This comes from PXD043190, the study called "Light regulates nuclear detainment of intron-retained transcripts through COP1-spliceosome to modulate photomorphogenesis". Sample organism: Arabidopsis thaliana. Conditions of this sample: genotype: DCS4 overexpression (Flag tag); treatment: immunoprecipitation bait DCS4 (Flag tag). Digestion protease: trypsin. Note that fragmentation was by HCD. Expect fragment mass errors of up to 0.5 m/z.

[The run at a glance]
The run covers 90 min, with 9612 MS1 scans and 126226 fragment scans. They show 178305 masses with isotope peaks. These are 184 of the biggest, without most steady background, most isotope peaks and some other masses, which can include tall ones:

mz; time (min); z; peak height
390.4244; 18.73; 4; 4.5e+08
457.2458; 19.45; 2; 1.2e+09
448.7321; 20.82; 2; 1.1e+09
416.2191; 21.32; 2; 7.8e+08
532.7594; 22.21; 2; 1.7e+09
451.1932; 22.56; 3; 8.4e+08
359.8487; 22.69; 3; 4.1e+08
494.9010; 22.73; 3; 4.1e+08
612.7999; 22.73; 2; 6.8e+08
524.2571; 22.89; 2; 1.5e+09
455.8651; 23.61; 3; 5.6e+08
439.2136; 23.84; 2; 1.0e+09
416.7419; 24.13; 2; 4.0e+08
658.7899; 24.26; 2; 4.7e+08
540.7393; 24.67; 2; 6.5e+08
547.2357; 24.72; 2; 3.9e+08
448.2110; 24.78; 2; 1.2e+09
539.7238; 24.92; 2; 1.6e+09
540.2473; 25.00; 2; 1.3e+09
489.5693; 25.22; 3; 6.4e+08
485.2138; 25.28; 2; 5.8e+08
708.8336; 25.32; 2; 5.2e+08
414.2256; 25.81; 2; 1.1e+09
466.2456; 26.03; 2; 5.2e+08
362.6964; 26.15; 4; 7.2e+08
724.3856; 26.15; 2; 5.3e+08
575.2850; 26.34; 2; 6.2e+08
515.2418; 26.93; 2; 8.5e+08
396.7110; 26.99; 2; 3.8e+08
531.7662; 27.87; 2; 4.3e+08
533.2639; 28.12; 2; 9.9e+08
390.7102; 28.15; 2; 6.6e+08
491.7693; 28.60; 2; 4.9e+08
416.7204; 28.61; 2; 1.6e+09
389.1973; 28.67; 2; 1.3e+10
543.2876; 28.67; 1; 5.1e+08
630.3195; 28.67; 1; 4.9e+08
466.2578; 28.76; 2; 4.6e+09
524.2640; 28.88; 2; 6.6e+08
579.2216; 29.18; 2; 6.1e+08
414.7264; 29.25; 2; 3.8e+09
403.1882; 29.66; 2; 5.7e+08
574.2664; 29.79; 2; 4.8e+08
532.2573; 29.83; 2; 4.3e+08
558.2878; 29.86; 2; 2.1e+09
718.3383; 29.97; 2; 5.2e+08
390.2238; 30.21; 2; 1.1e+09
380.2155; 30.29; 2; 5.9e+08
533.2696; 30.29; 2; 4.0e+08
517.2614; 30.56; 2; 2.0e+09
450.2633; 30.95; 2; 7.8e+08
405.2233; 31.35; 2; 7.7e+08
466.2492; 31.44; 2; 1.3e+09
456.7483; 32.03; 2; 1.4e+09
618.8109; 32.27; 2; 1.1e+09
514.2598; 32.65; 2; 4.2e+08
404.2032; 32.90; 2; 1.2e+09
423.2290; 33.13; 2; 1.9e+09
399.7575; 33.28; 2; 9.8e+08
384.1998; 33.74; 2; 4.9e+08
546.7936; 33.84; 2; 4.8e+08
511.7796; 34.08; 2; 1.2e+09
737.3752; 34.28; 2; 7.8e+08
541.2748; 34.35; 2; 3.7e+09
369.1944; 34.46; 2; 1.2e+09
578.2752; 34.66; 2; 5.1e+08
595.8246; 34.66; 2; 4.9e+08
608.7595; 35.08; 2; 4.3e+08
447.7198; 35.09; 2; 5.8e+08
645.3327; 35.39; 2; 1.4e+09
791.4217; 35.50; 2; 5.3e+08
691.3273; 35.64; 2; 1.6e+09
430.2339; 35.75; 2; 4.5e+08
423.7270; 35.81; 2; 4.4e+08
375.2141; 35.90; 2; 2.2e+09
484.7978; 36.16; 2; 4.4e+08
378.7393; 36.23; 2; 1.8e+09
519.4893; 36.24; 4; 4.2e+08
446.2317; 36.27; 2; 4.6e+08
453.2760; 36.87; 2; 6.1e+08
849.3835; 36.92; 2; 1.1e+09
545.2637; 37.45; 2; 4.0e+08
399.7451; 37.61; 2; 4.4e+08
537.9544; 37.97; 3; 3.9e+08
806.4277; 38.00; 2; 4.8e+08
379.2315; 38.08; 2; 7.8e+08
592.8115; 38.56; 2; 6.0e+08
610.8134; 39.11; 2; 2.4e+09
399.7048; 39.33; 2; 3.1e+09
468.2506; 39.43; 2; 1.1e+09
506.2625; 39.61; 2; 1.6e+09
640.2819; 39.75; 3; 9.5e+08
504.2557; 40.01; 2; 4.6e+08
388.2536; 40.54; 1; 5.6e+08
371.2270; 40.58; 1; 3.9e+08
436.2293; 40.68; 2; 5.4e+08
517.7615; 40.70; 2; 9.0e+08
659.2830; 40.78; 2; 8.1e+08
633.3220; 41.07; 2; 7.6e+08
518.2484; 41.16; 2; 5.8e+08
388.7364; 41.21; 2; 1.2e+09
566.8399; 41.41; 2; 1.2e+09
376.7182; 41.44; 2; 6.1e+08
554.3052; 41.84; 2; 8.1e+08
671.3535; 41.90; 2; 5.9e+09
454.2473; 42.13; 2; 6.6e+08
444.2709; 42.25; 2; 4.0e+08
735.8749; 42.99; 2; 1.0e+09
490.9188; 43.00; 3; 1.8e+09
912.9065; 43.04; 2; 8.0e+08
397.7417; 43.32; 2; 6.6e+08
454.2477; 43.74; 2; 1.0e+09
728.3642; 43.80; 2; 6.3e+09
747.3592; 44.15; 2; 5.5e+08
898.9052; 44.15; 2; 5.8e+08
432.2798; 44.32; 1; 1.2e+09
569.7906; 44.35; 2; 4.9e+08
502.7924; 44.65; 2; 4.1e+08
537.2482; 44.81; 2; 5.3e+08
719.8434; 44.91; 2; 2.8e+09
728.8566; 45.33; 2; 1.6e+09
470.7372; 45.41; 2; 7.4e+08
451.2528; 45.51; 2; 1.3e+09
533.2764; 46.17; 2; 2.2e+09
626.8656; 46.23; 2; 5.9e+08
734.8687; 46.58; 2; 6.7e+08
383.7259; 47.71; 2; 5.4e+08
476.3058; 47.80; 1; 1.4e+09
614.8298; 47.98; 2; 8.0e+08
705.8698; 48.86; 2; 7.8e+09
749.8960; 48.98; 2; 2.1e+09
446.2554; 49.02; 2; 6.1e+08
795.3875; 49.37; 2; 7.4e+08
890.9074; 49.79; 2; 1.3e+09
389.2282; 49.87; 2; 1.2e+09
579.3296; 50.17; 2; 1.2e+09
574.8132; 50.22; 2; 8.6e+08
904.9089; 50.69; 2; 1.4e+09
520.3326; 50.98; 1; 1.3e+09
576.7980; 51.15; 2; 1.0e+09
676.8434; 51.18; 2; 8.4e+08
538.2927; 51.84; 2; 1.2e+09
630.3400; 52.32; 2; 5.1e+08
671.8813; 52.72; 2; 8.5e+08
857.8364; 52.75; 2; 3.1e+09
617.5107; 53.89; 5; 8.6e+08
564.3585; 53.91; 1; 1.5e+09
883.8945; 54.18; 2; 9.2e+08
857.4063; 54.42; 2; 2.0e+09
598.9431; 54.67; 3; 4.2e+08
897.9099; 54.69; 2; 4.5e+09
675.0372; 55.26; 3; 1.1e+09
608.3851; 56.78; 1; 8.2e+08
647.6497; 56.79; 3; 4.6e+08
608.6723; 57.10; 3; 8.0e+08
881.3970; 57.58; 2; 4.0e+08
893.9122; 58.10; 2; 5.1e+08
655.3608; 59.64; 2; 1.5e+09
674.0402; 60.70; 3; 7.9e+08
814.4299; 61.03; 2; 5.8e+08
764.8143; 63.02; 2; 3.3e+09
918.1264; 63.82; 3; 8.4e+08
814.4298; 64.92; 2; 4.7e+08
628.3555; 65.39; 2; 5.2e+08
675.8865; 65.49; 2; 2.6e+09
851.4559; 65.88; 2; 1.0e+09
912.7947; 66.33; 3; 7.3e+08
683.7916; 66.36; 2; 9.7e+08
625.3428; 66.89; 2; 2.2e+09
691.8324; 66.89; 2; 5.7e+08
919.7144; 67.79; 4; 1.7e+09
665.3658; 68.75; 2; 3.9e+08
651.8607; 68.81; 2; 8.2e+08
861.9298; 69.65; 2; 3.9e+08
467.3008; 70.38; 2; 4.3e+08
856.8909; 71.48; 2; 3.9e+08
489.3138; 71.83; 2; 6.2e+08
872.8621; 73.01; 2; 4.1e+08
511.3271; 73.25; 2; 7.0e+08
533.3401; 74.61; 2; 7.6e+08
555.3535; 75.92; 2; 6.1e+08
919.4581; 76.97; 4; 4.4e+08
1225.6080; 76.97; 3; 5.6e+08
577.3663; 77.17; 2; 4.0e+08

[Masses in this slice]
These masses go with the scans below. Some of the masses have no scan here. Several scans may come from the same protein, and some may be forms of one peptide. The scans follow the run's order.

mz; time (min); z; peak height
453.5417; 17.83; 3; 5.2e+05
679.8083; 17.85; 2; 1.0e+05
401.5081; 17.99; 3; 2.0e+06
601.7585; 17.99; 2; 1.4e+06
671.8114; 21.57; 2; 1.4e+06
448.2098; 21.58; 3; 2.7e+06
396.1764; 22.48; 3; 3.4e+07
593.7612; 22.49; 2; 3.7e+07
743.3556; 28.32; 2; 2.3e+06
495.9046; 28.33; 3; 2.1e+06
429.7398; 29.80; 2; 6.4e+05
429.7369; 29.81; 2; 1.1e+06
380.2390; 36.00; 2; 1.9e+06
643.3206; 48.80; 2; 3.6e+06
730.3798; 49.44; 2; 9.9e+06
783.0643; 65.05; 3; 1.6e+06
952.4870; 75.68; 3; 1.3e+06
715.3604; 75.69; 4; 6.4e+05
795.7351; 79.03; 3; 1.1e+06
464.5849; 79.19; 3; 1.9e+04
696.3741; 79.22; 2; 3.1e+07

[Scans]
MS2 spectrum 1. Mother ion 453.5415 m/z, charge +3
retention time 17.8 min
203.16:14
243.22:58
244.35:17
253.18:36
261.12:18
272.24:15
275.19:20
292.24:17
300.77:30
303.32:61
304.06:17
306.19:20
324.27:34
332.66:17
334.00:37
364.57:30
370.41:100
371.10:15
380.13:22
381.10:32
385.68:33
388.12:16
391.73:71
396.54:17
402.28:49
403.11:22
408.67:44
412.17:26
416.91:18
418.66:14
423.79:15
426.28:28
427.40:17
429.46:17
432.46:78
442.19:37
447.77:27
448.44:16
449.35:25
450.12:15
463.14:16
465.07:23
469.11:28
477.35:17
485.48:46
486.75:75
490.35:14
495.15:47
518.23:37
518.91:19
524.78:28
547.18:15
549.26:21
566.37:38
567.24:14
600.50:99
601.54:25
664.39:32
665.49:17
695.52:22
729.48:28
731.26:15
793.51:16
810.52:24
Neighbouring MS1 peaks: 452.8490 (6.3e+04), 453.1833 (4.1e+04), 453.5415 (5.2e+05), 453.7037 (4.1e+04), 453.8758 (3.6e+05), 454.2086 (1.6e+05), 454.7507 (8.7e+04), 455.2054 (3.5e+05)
Hits:
* ADHGNAEDM[Oxidation]VKR | 99%
Marked peaks: {"303.32": "y2", "306.19": "b3-H2O", "324.27": "b3", "381.10": "b4", "391.73": "y10+++", "402.28": "y3", "447.77": "parent-H2O+++", "495.15": "b5", "518.23": "y9++", "549.26": "y4", "566.37": "b6", "567.24": "b6 isotope", "664.39": "y5", "665.49": "y5 isotope", "793.51": "y6"}

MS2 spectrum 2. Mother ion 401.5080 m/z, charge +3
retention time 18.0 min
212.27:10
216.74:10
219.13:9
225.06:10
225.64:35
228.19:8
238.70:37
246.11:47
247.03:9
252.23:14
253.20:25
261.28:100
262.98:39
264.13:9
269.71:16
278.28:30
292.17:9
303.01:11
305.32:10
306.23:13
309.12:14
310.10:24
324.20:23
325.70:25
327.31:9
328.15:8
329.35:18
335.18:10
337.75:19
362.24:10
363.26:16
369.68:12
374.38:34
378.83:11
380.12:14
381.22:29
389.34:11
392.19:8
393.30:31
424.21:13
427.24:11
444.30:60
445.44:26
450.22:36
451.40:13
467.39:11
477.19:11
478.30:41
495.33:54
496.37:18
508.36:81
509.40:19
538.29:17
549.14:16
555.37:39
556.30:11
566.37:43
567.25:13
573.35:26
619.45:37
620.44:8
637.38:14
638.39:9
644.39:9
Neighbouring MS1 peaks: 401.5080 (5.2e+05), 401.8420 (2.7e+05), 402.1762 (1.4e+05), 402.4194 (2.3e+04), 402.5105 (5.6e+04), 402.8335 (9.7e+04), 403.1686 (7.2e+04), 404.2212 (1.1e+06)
Against scan 1, this peptide measures about 156.10 Da lighter. Shared peaks include scan 1's b3, b4 and b5. Moved by the same mass: that scan's y3 to 246.11 (y2 here), y4 to 393.30 (y3 here), y5 to 508.36 (y4 here), y6 to 637.38 (y5 here).
Hits:
* ADHGNAEDM[Oxidation]VK | 99%
Marked peaks: {"246.11": "y2", "306.23": "b3-H2O", "324.20": "b3", "363.26": "b4-H2O", "381.22": "b4", "393.30": "y3", "495.33": "b5", "496.37": "b5 isotope", "508.36": "y4", "509.40": "y4 isotope", "566.37": "y10++ or b6", "637.38": "y5"}

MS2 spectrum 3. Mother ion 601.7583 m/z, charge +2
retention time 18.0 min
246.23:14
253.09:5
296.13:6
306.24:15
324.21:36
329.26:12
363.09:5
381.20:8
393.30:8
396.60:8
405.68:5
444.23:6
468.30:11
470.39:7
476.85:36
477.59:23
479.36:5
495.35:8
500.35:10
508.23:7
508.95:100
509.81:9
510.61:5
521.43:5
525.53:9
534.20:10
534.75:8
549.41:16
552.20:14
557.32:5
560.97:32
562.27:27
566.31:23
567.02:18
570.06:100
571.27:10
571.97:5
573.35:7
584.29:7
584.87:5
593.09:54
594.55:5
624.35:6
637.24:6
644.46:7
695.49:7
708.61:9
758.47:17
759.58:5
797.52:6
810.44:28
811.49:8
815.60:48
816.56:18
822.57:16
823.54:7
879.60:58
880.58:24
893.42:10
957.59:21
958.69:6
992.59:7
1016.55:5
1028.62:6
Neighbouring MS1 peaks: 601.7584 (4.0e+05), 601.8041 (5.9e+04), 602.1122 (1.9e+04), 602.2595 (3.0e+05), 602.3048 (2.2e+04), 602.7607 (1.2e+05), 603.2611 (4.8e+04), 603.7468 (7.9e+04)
The same neutral mass as scan 2, at another charge and at about the same time. Recurring here: that scan's b3, b4, b5, y2, y3 and y4.
Hits:
* ADHGNAEDM[Oxidation]VK | 99%
Marked peaks: {"246.23": "y2", "296.13": "a3", "306.24": "b3-H2O", "324.21": "b3", "381.20": "b4", "393.30": "y3", "495.35": "b5", "508.23": "y4", "508.95": "y9++", "549.41": "b6-NH3", "566.31": "b6", "593.09": "parent-H2O++", "695.49": "b7", "708.61": "y6", "810.44": "b8", "811.49": "b8 isotope", "822.57": "y7", "823.54": "y7 isotope", "879.60": "y8", "880.58": "y8 isotope", "957.59": "b9", "958.69": "b9 isotope", "1016.55": "y9", "1028.62": "a10"}

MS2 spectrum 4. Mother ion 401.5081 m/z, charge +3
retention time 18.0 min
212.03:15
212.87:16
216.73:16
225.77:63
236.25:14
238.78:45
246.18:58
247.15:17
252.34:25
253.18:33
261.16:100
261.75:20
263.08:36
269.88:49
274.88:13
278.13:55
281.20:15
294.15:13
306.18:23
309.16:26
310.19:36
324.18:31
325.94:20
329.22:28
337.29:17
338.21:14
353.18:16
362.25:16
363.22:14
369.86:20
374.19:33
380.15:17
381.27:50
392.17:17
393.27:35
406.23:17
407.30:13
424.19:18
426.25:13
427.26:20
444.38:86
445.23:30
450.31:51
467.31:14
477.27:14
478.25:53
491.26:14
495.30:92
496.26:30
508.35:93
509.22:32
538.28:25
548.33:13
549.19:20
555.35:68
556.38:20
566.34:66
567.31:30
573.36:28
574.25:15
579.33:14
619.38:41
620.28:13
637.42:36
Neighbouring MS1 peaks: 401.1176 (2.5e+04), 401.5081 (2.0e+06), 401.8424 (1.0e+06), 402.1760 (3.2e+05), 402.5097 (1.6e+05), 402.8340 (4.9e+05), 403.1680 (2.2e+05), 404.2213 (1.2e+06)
Same precursor as scan 2 and at about the same time. Recurring here: that scan's b3, b4, b5, y2, y3, y4 and y5.
Hits:
* ADHGNAEDM[Oxidation]VK | 99%
Marked peaks: {"246.18": "y2", "306.18": "b3-H2O", "324.18": "b3", "381.27": "b4", "393.27": "y3", "491.26": "y4-NH3", "495.30": "b5", "496.26": "b5 isotope", "508.35": "y4", "509.22": "y4 isotope", "548.33": "b6-H2O", "566.34": "b6 or y10++", "637.42": "y5"}

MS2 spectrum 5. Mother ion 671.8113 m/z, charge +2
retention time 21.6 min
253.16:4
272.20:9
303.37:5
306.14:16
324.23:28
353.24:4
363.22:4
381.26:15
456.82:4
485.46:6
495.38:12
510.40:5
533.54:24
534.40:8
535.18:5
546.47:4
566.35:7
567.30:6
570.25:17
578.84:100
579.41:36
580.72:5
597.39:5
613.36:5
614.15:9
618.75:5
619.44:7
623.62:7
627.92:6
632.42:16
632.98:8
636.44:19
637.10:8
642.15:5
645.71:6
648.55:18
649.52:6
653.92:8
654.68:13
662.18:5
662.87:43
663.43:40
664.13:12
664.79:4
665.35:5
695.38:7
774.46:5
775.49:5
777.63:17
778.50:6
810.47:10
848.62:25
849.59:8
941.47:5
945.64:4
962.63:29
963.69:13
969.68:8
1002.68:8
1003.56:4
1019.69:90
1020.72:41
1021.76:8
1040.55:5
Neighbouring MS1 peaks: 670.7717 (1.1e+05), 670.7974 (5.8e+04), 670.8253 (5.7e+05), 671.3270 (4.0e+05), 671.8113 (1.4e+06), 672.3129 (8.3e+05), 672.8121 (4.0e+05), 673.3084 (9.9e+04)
Relative to scan 1, the neutral mass is about 15.99 Da lighter. Shared peaks include scan 1's b3, b4, b5, b6 and y2. Shifted by that mass, divided by the ion's charge: that scan's y4 to 533.54, y5 to 648.55, y6 to 777.63, y9++ to 510.40.
Hits:
* ADHGNAEDMVKR | 99%
Marked peaks: {"303.37": "y2", "306.14": "b3-H2O", "324.23": "b3", "353.24": "a4", "363.22": "b4-H2O", "381.26": "b4", "495.38": "b5", "510.40": "y9++", "533.54": "y4", "534.40": "y4 isotope", "566.35": "b6", "578.84": "y10++", "636.44": "y11++", "648.55": "y5", "649.52": "y5 isotope", "662.87": "parent-H2O++", "695.38": "b7", "777.63": "y6", "778.50": "y6 isotope", "810.47": "b8", "848.62": "y7", "849.59": "y7 isotope", "941.47": "b9", "945.64": "y8-NH3", "962.63": "y8", "963.69": "y8 isotope", "1002.68": "y9-NH3", "1003.56": "y9-NH3 isotope", "1019.69": "y9", "1020.72": "y9 isotope", "1040.55": "b10"}

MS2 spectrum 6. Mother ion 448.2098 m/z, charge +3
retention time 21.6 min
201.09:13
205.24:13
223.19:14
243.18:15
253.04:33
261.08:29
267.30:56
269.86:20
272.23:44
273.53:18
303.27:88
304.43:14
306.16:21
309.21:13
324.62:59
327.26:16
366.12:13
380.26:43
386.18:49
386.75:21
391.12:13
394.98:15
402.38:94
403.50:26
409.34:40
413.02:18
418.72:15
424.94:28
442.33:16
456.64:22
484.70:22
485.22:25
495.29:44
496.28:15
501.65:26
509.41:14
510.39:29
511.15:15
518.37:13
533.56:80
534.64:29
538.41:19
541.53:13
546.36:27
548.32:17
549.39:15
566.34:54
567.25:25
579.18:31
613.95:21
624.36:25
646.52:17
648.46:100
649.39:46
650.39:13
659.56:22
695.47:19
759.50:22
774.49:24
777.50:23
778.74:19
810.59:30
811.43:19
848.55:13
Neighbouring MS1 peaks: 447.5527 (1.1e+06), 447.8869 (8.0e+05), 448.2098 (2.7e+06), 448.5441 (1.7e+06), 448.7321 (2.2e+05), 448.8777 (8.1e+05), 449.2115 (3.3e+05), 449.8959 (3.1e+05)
The same neutral mass as scan 5, in a different charge state and at about the same time. Shared peaks include that scan's b6, y2, y4, y5, y6, y7, y9++ and y10++.
Hits:
* ADHGNAEDMVKR | 99%
Marked peaks: {"267.30": "y4++", "303.27": "y2", "402.38": "y3", "403.50": "y3 isotope", "424.94": "y7++ or y11+++", "442.33": "parent-H2O+++", "495.29": "b5", "496.28": "b5 isotope", "510.39": "y9++", "533.56": "y4", "534.64": "y4 isotope", "548.32": "b6-H2O", "566.34": "b6", "567.25": "b6 isotope", "579.18": "y10++", "648.46": "y5", "649.39": "y5 isotope", "777.50": "y6", "848.55": "y7"}

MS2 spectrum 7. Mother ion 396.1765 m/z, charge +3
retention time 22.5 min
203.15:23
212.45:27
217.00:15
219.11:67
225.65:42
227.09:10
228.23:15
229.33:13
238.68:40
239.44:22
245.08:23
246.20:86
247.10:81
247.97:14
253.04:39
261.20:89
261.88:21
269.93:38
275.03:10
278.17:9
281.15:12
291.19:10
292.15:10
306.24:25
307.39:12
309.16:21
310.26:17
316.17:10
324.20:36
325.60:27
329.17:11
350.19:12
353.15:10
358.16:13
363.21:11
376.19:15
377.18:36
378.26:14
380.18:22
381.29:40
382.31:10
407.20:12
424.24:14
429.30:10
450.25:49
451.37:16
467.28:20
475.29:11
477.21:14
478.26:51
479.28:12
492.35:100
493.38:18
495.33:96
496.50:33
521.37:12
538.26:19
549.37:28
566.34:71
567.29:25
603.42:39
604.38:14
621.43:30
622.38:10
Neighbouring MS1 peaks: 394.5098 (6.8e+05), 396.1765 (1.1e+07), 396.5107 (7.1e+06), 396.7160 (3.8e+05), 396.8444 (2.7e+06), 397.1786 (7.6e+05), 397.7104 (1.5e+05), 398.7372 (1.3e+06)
Relative to scan 3, this peptide measures about 15.99 Da lighter. The peaks in common include that scan's b3, b4, b5, b6 and y2. Moved by the same mass: that scan's y3 to 377.18, y4 to 492.35.
Hits:
* ADHGNAEDMVK | 99%
Marked peaks: {"228.23": "y2-H2O", "246.20": "y2", "306.24": "b3-H2O", "324.20": "b3", "363.21": "b4-H2O", "377.18": "y3", "381.29": "b4", "382.31": "b4 isotope", "475.29": "y4-NH3", "492.35": "y4", "493.38": "y4 isotope", "495.33": "b5", "496.50": "b5 isotope", "566.34": "b6", "567.29": "b6 isotope", "621.43": "y5", "622.38": "y5 isotope"}

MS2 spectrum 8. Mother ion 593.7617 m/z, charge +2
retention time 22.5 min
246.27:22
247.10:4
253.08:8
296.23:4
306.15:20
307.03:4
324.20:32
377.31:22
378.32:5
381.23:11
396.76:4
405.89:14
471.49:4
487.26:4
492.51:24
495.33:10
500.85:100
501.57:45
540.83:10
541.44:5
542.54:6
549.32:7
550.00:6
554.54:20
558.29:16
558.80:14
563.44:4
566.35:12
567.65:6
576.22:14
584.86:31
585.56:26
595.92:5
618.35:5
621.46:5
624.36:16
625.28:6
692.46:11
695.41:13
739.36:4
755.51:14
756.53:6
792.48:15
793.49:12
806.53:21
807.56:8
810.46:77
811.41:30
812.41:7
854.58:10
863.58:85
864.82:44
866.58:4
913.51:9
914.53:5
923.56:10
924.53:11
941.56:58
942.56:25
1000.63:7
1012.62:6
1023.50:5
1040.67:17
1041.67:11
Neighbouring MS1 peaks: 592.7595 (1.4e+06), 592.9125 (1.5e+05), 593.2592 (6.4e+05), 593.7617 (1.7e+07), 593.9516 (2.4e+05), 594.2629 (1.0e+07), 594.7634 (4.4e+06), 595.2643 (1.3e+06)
The same neutral mass as scan 7, at another charge and at about the same time. The peaks in common include that scan's b3, b4, b5, b6, y2, y3, y4 and y5.
Hits:
* ADHGNAEDMVK | 99%
Marked peaks: {"246.27": "y2", "296.23": "a3", "306.15": "b3-H2O", "324.20": "b3", "377.31": "y3", "378.32": "y3 isotope", "381.23": "b4", "405.89": "b8++", "492.51": "y4", "495.33": "b5", "500.85": "y9++", "549.32": "b6-NH3", "558.29": "y10++", "566.35": "b6", "584.86": "parent-H2O++", "621.46": "y5", "692.46": "y6", "695.41": "b7", "792.48": "b8-H2O", "806.53": "y7", "807.56": "y7 isotope", "810.46": "b8", "811.41": "b8 isotope", "863.58": "y8", "913.51": "a9", "923.56": "b9-H2O", "924.53": "b9-NH3", "941.56": "b9", "942.56": "b9 isotope", "1000.63": "y9", "1012.62": "a10", "1023.50": "b10-NH3", "1040.67": "b10", "1041.67": "b10 isotope"}

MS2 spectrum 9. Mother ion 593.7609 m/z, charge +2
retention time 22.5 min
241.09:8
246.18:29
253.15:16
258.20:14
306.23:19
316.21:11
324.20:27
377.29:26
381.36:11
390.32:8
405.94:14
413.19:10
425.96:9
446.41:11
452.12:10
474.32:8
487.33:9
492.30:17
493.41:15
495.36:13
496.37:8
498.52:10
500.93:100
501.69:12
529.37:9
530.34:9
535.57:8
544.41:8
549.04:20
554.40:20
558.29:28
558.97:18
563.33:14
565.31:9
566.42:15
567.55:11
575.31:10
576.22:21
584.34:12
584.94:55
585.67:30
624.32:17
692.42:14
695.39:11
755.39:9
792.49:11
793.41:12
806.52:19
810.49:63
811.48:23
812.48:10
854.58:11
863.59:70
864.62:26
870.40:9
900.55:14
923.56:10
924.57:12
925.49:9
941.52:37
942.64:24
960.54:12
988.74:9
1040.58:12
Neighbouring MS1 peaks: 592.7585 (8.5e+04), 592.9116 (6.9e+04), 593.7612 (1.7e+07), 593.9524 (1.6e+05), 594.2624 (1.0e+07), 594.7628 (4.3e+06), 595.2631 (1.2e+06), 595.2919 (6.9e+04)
The same neutral mass as scan 7, at another charge and at about the same time. The peaks in common include that scan's b3, b4, b5, b6, y2, y3 and y4.
Hits:
* ADHGNAEDMVK | 99%
Marked peaks: {"246.18": "y2", "306.23": "b3-H2O", "324.20": "b3", "377.29": "y3", "381.36": "b4", "474.32": "y4-H2O", "492.30": "y4", "495.36": "b5", "500.93": "y9++", "566.42": "b6", "584.94": "parent-H2O++", "692.42": "y6", "695.39": "b7", "792.49": "b8-H2O", "793.41": "b8-NH3", "806.52": "y7", "810.49": "b8", "811.48": "b8 isotope", "863.59": "y8", "864.62": "y8 isotope", "923.56": "b9-H2O", "941.52": "b9", "942.64": "b9 isotope", "1040.58": "b10"}

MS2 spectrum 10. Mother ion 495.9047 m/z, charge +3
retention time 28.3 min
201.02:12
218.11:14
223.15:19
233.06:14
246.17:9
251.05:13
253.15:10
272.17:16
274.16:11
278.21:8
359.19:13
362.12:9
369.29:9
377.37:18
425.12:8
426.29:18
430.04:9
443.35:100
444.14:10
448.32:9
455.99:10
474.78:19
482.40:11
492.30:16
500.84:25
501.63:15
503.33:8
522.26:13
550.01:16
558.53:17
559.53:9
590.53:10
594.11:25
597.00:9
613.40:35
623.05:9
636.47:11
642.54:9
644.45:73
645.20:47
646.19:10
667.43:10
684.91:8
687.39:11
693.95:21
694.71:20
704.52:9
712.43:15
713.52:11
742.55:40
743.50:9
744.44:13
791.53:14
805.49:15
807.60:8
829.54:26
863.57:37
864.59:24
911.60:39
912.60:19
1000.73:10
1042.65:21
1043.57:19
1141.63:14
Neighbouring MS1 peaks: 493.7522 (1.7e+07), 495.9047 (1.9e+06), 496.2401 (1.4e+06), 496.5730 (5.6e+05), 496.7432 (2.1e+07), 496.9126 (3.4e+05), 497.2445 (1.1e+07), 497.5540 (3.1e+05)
Compared with scan 8, the neutral mass is about 299.18 Da heavier. Shared peaks include that scan's y2, y3, y4, y8, y9, y9++ and y10++.
Hits:
* VVTADHGNAEDMVK | 99%
Marked peaks: {"246.17": "y2", "377.37": "y3", "492.30": "y4", "500.84": "y9++", "558.53": "y10++", "594.11": "y11++", "644.45": "y12++", "693.95": "y13++", "863.57": "y8", "864.59": "y8 isotope", "1000.73": "y9"}

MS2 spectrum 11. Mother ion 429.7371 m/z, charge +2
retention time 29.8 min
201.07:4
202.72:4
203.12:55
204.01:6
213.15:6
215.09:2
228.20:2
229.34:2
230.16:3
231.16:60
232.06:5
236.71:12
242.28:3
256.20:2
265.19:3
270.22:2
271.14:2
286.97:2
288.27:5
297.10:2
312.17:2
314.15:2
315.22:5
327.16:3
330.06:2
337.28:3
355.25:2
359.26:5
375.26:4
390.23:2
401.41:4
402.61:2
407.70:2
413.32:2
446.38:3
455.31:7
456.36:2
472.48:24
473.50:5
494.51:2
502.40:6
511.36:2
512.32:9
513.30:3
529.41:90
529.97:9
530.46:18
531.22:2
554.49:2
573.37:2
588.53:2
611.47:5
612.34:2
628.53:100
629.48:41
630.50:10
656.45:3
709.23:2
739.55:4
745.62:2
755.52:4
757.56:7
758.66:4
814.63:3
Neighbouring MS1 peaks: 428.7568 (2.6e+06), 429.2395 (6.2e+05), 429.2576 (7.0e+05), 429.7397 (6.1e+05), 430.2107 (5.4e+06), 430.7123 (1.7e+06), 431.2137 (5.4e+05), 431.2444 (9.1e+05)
Hits:
* TEVGPSLR | 99%
Marked peaks: {"203.12": "a2", "213.15": "b2-H2O", "231.16": "b2", "236.71": "y4++", "288.27": "y2", "312.17": "b3-H2O", "359.26": "a4", "375.26": "y3", "472.48": "y4", "473.50": "y4 isotope", "511.36": "y5-H2O", "512.32": "y5-NH3", "513.30": "y5-NH3 isotope", "529.41": "y5", "611.47": "y6-NH3", "612.34": "y6-NH3 isotope", "628.53": "y6", "629.48": "y6 isotope", "656.45": "a7", "739.55": "y7-H2O", "757.56": "y7", "758.66": "y7 isotope"}

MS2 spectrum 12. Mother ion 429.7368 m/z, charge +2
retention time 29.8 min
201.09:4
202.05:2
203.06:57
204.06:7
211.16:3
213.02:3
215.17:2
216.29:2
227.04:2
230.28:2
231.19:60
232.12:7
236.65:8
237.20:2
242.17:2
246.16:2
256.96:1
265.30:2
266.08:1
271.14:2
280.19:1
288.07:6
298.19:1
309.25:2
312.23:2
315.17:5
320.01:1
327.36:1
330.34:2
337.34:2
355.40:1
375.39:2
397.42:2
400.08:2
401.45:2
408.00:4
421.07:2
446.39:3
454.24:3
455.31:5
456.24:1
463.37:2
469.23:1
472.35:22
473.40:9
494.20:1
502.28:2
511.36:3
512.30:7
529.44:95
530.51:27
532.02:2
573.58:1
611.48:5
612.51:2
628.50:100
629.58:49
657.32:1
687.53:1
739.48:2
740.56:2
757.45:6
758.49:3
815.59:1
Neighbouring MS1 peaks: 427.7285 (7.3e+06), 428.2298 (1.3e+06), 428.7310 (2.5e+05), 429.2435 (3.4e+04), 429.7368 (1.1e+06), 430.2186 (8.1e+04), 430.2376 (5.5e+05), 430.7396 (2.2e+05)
The same precursor as scan 11 and at about the same time. The peaks in common include scan 11's b2, y3, y4, y4++, y5, y6 and y7.
Hits:
* TEVGPSLR | 99%
Marked peaks: {"203.06": "a2", "231.19": "b2", "236.65": "y4++", "265.30": "y5++", "375.39": "y3", "454.24": "y4-H2O", "455.31": "y4-NH3", "456.24": "y4-NH3 isotope", "472.35": "y4", "473.40": "y4 isotope", "511.36": "y5-H2O", "512.30": "y5-NH3", "529.44": "y5", "530.51": "y5 isotope", "611.48": "y6-NH3", "612.51": "y6-NH3 isotope", "628.50": "y6", "629.58": "y6 isotope", "739.48": "y7-H2O", "757.45": "y7", "758.49": "y7 isotope"}

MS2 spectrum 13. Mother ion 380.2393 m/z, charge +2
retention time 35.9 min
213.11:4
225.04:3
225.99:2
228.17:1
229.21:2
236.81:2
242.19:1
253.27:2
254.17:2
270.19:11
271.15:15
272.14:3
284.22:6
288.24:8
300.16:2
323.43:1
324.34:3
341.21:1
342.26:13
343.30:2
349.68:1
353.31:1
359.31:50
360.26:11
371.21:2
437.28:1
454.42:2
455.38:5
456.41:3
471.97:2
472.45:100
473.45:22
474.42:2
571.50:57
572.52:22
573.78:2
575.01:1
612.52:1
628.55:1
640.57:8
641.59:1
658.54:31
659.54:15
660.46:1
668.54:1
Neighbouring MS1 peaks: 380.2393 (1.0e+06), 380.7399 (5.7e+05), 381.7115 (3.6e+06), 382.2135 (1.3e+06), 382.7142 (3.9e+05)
Hits:
* TSVIALR | 99%
Marked peaks: {"270.19": "b3-H2O", "288.24": "b3 or y2", "342.26": "y3-NH3", "359.31": "y3", "360.26": "y3 isotope", "472.45": "y4", "473.45": "y4 isotope", "571.50": "y5", "572.52": "y5 isotope", "640.57": "y6-H2O", "658.54": "y6", "659.54": "y6 isotope"}

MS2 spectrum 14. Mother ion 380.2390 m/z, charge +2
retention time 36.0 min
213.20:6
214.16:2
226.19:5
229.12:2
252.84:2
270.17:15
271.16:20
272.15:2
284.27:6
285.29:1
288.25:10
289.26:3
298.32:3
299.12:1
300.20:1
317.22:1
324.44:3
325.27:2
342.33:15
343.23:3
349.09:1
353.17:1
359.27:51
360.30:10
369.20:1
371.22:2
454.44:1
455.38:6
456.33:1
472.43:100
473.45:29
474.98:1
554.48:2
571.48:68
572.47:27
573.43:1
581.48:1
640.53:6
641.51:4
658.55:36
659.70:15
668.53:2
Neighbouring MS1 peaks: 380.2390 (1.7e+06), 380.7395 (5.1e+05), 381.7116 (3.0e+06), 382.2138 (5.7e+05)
Same precursor as scan 13 and at about the same time. The peaks in common include that scan's y3, y4, y5 and y6.
Hits:
* TSVIALR | 99%
Marked peaks: {"270.17": "b3-H2O", "271.16": "y2-NH3 or b3-NH3", "288.25": "b3 or y2", "342.33": "y3-NH3", "359.27": "y3", "360.30": "y3 isotope", "472.43": "y4", "473.45": "y4 isotope", "554.48": "y5-NH3", "571.48": "y5", "572.47": "y5 isotope", "640.53": "y6-H2O", "658.55": "y6", "659.70": "y6 isotope"}

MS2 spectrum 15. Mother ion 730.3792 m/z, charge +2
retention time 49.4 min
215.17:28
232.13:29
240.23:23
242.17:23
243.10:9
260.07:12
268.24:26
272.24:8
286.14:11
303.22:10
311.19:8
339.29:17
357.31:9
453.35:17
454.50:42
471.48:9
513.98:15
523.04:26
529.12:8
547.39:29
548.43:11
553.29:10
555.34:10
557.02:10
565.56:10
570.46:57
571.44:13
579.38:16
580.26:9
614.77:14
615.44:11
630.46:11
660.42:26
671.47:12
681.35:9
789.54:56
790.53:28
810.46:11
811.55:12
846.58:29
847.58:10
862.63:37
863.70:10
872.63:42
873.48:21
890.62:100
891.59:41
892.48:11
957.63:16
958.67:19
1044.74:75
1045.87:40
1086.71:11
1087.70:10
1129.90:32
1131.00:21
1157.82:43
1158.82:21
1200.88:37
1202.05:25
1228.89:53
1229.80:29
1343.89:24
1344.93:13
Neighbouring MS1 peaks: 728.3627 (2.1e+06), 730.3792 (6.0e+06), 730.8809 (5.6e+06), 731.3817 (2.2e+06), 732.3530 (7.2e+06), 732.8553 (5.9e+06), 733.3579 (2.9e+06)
Hits:
* FRQDIETPGLANV | 99%
Marked peaks: {"215.17": "y2-NH3", "232.13": "y2", "303.22": "y3", "547.39": "b4", "548.43": "b4 isotope", "570.46": "y6", "571.44": "y6 isotope", "660.42": "b5", "671.47": "y7", "789.54": "b6", "790.53": "b6 isotope", "872.63": "b7-H2O", "873.48": "b7-H2O isotope", "890.62": "b7", "891.59": "b7 isotope", "1044.74": "b9", "1045.87": "b9 isotope", "1157.82": "b10", "1158.82": "b10 isotope", "1228.89": "b11", "1229.80": "b11 isotope"}

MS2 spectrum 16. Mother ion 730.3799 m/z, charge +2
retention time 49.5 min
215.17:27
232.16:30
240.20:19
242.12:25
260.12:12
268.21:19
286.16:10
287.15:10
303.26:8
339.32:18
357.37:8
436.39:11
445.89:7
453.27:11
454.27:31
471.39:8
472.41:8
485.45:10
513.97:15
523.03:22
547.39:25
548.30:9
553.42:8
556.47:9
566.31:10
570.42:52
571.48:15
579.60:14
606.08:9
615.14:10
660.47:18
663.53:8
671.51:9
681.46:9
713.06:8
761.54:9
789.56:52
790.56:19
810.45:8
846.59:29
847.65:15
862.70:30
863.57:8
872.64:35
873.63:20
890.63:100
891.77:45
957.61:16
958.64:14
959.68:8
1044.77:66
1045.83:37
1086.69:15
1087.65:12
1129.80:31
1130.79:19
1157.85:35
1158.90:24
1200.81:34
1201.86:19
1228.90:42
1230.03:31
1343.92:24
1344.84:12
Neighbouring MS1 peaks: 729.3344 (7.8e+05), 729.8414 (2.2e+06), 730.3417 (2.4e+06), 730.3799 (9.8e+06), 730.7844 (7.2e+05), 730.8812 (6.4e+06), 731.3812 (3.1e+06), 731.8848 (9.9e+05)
Same precursor as scan 15 and at about the same time. The peaks in common include that scan's b7, b9, b10, b11, y2, y3, y6 and y7.
Hits:
* FRQDIETPGLANV | 99%
Marked peaks: {"215.17": "y2-NH3", "232.16": "y2", "286.16": "b2-H2O or y3-NH3", "303.26": "y3", "445.89": "b7++", "523.03": "b9++", "547.39": "b4", "548.30": "b4 isotope", "553.42": "y6-NH3", "570.42": "y6", "571.48": "y6 isotope", "579.60": "b10++", "615.14": "b11++", "660.47": "b5", "671.51": "y7", "789.56": "b6", "790.56": "b6 isotope", "872.64": "b7-H2O", "873.63": "b7-H2O isotope", "890.63": "b7", "891.77": "b7 isotope", "1044.77": "b9", "1045.83": "b9 isotope", "1157.85": "b10", "1158.90": "b10 isotope", "1228.90": "b11", "1230.03": "b11 isotope"}

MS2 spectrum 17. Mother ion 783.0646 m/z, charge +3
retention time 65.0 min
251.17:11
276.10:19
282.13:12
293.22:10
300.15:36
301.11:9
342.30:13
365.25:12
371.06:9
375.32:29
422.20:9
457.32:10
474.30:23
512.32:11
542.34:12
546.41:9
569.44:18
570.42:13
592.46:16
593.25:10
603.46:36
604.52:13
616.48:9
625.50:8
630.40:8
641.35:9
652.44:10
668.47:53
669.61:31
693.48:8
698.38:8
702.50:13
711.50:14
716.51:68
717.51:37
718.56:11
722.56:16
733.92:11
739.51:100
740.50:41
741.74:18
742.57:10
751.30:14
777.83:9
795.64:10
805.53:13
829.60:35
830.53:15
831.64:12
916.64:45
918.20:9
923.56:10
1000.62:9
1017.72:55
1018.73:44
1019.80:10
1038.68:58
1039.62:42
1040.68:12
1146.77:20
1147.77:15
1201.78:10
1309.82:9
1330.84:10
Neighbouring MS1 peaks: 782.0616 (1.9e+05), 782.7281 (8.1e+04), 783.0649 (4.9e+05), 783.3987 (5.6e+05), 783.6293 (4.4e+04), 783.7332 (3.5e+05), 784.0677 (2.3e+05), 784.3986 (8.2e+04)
Hits:
* NLHGFVAPSDYETSLIEVVEK | 99%
Marked peaks: {"365.25": "b3", "375.32": "y3", "422.20": "b4", "474.30": "y4", "569.44": "b5", "592.46": "b11-H2O++", "603.46": "y5", "604.52": "y5 isotope", "668.47": "b6", "711.50": "a7", "716.51": "y6", "717.51": "y6 isotope", "739.51": "b7", "740.50": "b7 isotope", "829.60": "y7", "830.53": "y7 isotope", "916.64": "y8", "923.56": "b9", "1000.62": "y9-NH3", "1017.72": "y9", "1018.73": "y9 isotope", "1038.68": "b10", "1039.62": "b10 isotope", "1146.77": "y10", "1147.77": "y10 isotope", "1201.78": "b11", "1309.82": "y11", "1330.84": "b12"}

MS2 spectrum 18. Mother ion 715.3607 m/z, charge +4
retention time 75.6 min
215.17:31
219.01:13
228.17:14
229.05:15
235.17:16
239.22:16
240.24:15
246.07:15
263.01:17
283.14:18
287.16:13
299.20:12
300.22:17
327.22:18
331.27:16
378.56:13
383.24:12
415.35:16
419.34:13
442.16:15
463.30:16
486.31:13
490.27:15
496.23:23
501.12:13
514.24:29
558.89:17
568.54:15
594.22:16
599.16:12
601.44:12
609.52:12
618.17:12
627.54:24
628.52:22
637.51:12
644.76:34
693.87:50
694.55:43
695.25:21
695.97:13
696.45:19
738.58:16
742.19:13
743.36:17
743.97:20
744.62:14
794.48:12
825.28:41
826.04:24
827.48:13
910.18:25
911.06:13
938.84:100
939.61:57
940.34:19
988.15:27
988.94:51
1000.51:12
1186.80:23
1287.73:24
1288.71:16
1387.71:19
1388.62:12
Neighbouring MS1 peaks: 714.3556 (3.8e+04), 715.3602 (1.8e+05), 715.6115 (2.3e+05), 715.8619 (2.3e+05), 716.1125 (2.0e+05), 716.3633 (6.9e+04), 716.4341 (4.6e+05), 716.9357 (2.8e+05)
Against scan 10, this peptide measures about 1372.72 Da heavier. The peaks in common include that scan's y9, y9++, y12++ and y13++.
Hits:
* TILDAIEQVGGIYVVTADHGNAEDMVK | 99%
Marked peaks: {"215.17": "b2", "415.35": "a4", "463.30": "y13+++", "496.23": "y14+++ or b5-H2O", "501.12": "y9++", "514.24": "b5", "609.52": "b6-H2O", "627.54": "b6", "644.76": "y12++", "693.87": "y13++", "738.58": "b7-H2O", "743.36": "y14++", "825.28": "y15++", "910.18": "y17++", "938.84": "y18++", "988.15": "y19++", "1000.51": "y9", "1186.80": "y11", "1287.73": "y12", "1288.71": "y12 isotope"}

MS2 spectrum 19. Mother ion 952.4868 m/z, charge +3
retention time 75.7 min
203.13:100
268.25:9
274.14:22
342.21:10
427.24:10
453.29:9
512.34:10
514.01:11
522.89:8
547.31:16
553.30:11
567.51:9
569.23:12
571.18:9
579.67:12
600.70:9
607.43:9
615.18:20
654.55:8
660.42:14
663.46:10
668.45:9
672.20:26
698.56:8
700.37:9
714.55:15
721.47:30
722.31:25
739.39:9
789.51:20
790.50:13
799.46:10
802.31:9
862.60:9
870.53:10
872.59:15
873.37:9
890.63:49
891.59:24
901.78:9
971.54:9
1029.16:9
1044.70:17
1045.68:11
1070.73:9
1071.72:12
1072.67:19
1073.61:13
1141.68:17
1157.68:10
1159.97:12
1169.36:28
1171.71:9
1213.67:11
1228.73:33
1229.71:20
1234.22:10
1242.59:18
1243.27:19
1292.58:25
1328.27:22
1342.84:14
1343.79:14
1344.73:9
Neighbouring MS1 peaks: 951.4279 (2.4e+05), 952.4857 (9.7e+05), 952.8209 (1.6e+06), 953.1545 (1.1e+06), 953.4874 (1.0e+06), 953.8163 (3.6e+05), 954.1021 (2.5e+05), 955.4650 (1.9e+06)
Compared with scan 16, the neutral mass is about 1395.69 Da heavier. The peaks in common include that scan's b6, b7, b9, b9++, b10, b10++, b11 and b11++.
Hits:
* FRQDIETPGLANVAATVMNLHGFVAPS | 99%
Marked peaks: {"203.13": "y2", "274.14": "y3", "522.89": "b9++", "547.31": "b4", "579.67": "b10++", "615.18": "b11++", "660.42": "b5", "714.55": "y7", "721.47": "b13++", "789.51": "b6", "790.50": "b6 isotope", "862.60": "a7", "872.59": "b7-H2O", "890.63": "b7", "891.59": "b7 isotope", "1044.70": "b9", "1045.68": "b9 isotope", "1071.72": "b20++", "1072.67": "y10", "1073.61": "y10 isotope", "1157.68": "b10", "1171.71": "y11", "1228.73": "b11", "1229.71": "b11 isotope", "1242.59": "b23++", "1342.84": "b12", "1343.79": "y13", "1344.73": "y13 isotope"}

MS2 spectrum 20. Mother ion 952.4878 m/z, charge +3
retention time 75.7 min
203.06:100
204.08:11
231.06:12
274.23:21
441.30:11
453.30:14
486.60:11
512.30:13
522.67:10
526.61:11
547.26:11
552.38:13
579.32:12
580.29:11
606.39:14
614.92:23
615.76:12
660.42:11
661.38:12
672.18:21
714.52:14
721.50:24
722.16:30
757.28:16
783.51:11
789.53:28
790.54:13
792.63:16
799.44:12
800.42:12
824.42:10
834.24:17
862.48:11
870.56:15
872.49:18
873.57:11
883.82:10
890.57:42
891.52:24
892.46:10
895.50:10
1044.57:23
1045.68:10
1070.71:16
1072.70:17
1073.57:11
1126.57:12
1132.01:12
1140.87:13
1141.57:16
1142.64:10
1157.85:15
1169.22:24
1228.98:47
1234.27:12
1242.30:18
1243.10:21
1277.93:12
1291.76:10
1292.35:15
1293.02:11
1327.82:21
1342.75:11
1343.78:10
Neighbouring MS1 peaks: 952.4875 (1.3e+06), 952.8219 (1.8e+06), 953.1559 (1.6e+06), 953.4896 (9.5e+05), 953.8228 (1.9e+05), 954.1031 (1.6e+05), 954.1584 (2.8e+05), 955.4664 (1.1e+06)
Same precursor as scan 19 and at about the same time. Recurring here: scan 19's b11++, b12, b13++, b23++, y2, y3, y7 and y10.
Hits:
* FRQDIETPGLANVAATVMNLHGFVAPS | 99%
Marked peaks: {"203.06": "y2", "274.23": "y3", "547.26": "b4", "614.92": "b11++", "660.42": "b5", "714.52": "y7", "721.50": "b13++", "789.53": "b6", "790.54": "b6 isotope", "792.63": "b15++", "834.24": "b16-H2O++", "872.49": "b7-H2O", "883.82": "b17-H2O++", "890.57": "b7", "891.52": "b7 isotope", "1044.57": "b9", "1045.68": "b9 isotope", "1072.70": "y10", "1073.57": "y10 isotope", "1157.85": "b10", "1228.98": "b11", "1242.30": "b23++", "1291.76": "b24++", "1342.75": "b12"}

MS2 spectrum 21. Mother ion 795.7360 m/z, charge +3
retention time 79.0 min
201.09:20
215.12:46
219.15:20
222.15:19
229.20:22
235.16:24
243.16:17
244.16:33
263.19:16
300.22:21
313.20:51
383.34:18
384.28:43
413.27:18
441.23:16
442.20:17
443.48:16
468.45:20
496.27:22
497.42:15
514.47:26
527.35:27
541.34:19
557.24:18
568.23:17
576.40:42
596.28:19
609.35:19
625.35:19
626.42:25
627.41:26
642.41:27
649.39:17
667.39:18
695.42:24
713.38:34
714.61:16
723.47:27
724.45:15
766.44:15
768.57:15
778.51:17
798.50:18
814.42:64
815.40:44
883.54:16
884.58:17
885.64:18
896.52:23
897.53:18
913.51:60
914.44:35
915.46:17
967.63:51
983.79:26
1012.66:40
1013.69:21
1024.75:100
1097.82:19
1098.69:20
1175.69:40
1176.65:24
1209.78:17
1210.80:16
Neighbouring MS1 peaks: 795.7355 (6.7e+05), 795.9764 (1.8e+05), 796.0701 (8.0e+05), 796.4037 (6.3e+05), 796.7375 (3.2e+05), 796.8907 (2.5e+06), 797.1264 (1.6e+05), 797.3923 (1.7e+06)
Compared with scan 18, this peptide measures about 473.23 Da lighter. Recurring here: that scan's b2, b5 and b6. Shifted by that mass: that scan's y9 to 527.35 (y5 here), y11 to 713.38 (y7 here), y12 to 814.42 (y8 here).
Hits:
* TILDAIEQVGGIYVVTADHGNAE | 99%
Marked peaks: {"215.12": "b2", "219.15": "y2", "514.47": "b5", "527.35": "y5", "625.35": "y6-NH3", "627.41": "b6", "642.41": "y6", "695.42": "y7-H2O", "713.38": "y7", "814.42": "y8", "884.58": "b8", "896.52": "y9-NH3", "913.51": "y9", "914.44": "y9 isotope", "983.79": "b9", "1012.66": "y10", "1013.69": "y10 isotope", "1097.82": "b11", "1175.69": "y11", "1176.65": "y11 isotope"}

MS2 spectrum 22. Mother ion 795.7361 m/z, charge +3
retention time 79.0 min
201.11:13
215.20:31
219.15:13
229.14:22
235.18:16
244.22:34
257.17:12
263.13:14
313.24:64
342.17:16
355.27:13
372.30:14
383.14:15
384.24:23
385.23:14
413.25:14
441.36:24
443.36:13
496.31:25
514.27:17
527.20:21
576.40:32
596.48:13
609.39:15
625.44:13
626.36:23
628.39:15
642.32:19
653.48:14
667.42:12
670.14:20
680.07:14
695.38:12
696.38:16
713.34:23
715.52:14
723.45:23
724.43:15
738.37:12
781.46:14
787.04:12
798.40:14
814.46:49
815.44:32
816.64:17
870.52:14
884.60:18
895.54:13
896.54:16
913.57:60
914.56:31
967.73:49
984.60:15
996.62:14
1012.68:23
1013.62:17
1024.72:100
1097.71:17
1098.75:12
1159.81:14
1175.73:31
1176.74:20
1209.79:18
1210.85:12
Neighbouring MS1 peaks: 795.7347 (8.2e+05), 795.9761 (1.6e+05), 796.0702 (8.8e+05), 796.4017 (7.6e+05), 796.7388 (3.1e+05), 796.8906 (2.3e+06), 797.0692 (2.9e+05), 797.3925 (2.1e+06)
Same precursor as scan 21 and at about the same time. Recurring here: scan 21's b11, y2, y5, y6, y7, y8, y9 and y11.
Hits:
* TILDAIEQVGGIYVVTADHGNAE | 99%
Marked peaks: {"201.11": "y2-H2O", "215.20": "b2", "219.15": "y2", "372.30": "y4-H2O", "443.36": "b4", "496.31": "b5-H2O", "514.27": "b5", "527.20": "y5", "609.39": "b6-H2O", "642.32": "y6", "695.38": "y7-H2O", "696.38": "y7-NH3", "713.34": "y7", "814.46": "y8", "815.44": "y8 isotope", "884.60": "b8", "895.54": "y9-H2O", "896.54": "y9-NH3", "913.57": "y9", "914.56": "y9 isotope", "1012.68": "y10 or a10", "1097.71": "b11", "1098.75": "b11 isotope", "1175.73": "y11", "1176.74": "y11 isotope"}

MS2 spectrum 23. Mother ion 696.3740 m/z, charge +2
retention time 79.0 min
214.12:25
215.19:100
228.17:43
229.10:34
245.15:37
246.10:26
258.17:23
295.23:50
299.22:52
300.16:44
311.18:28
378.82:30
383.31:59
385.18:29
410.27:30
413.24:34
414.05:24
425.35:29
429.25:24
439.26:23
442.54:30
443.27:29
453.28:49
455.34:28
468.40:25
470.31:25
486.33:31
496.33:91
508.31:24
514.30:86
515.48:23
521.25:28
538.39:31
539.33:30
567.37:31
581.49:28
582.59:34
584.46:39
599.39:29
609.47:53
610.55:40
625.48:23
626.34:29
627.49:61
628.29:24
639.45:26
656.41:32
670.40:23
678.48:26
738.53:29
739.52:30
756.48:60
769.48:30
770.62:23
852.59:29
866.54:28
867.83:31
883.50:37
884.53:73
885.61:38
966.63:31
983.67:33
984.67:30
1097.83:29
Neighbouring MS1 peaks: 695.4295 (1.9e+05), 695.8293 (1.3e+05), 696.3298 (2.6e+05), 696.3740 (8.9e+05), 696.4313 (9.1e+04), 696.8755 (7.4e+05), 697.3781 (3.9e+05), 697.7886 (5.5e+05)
Relative to scan 21, the neutral mass is about 993.45 Da lighter. Shared peaks include that scan's b2, b5, b6, b8 and b9.
Hits:
* TILDAIEQVGGIY | 99%
Marked peaks: {"215.19": "b2", "295.23": "y2", "425.35": "b4-H2O", "443.27": "b4", "486.33": "a5", "496.33": "b5-H2O", "508.31": "y5", "514.30": "b5", "515.48": "b5 isotope", "599.39": "a6", "627.49": "b6", "738.53": "b7-H2O", "756.48": "b7", "866.54": "b8-H2O", "884.53": "b8", "885.61": "b8 isotope", "983.67": "b9"}

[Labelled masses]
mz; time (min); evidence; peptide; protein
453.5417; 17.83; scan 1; ADHGNAEDM[Oxidation]VKR; PGM2 (or a close relative)
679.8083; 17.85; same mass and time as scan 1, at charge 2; ADHGNAEDM[Oxidation]VKR; PGM2 (or a close relative)
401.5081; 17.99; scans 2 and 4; ADHGNAEDM[Oxidation]VK; PGM2 (or a close relative)
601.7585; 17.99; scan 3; ADHGNAEDM[Oxidation]VK; PGM2 (or a close relative)
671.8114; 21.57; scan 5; ADHGNAEDMVKR; PGM2 (or a close relative)
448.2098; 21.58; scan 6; ADHGNAEDMVKR; PGM2 (or a close relative)
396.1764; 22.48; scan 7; ADHGNAEDMVK; PGM2 (or a close relative)
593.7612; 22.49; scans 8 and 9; ADHGNAEDMVK; PGM2 (or a close relative)
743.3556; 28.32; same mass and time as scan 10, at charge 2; VVTADHGNAEDMVK; PGM2 (or a close relative)
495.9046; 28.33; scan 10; VVTADHGNAEDMVK; PGM2 (or a close relative)
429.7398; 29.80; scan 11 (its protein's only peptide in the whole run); TEVGPSLR; chitinase (A0A7G2DYF7) (rests on one peptide)
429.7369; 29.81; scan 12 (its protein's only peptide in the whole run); TEVGPSLR; chitinase (A0A7G2DYF7) (rests on one peptide)
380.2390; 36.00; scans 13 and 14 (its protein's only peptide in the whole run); TSVIALR; RER2 (rests on one peptide)
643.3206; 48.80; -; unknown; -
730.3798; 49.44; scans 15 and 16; FRQDIETPGLANV; PGM2
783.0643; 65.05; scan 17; NLHGFVAPSDYETSLIEVVEK; PGM2
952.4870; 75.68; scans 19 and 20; FRQDIETPGLANVAATVMNLHGFVAPS; PGM2
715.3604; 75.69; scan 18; TILDAIEQVGGIYVVTADHGNAEDMVK; PGM2
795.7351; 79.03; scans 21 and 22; TILDAIEQVGGIYVVTADHGNAE; PGM2
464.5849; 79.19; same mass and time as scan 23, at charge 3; TILDAIEQVGGIY; PGM2
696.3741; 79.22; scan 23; TILDAIEQVGGIY; PGM2

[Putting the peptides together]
- Scans 1, 2, 3, 4, 5, 6, 7, 8, 9, 10, 15, 16, 17, 18, 19, 20, 21, 22 and 23: 9 peptides of Probable 2,3-bisphosphoglycerate-independent phosphoglycerate mutase 2 (PGM2, Q9M9K1). These scans cover residues 455-482 and 522-560 of its 560 residues. 3 of the peptides could also come from a close relative.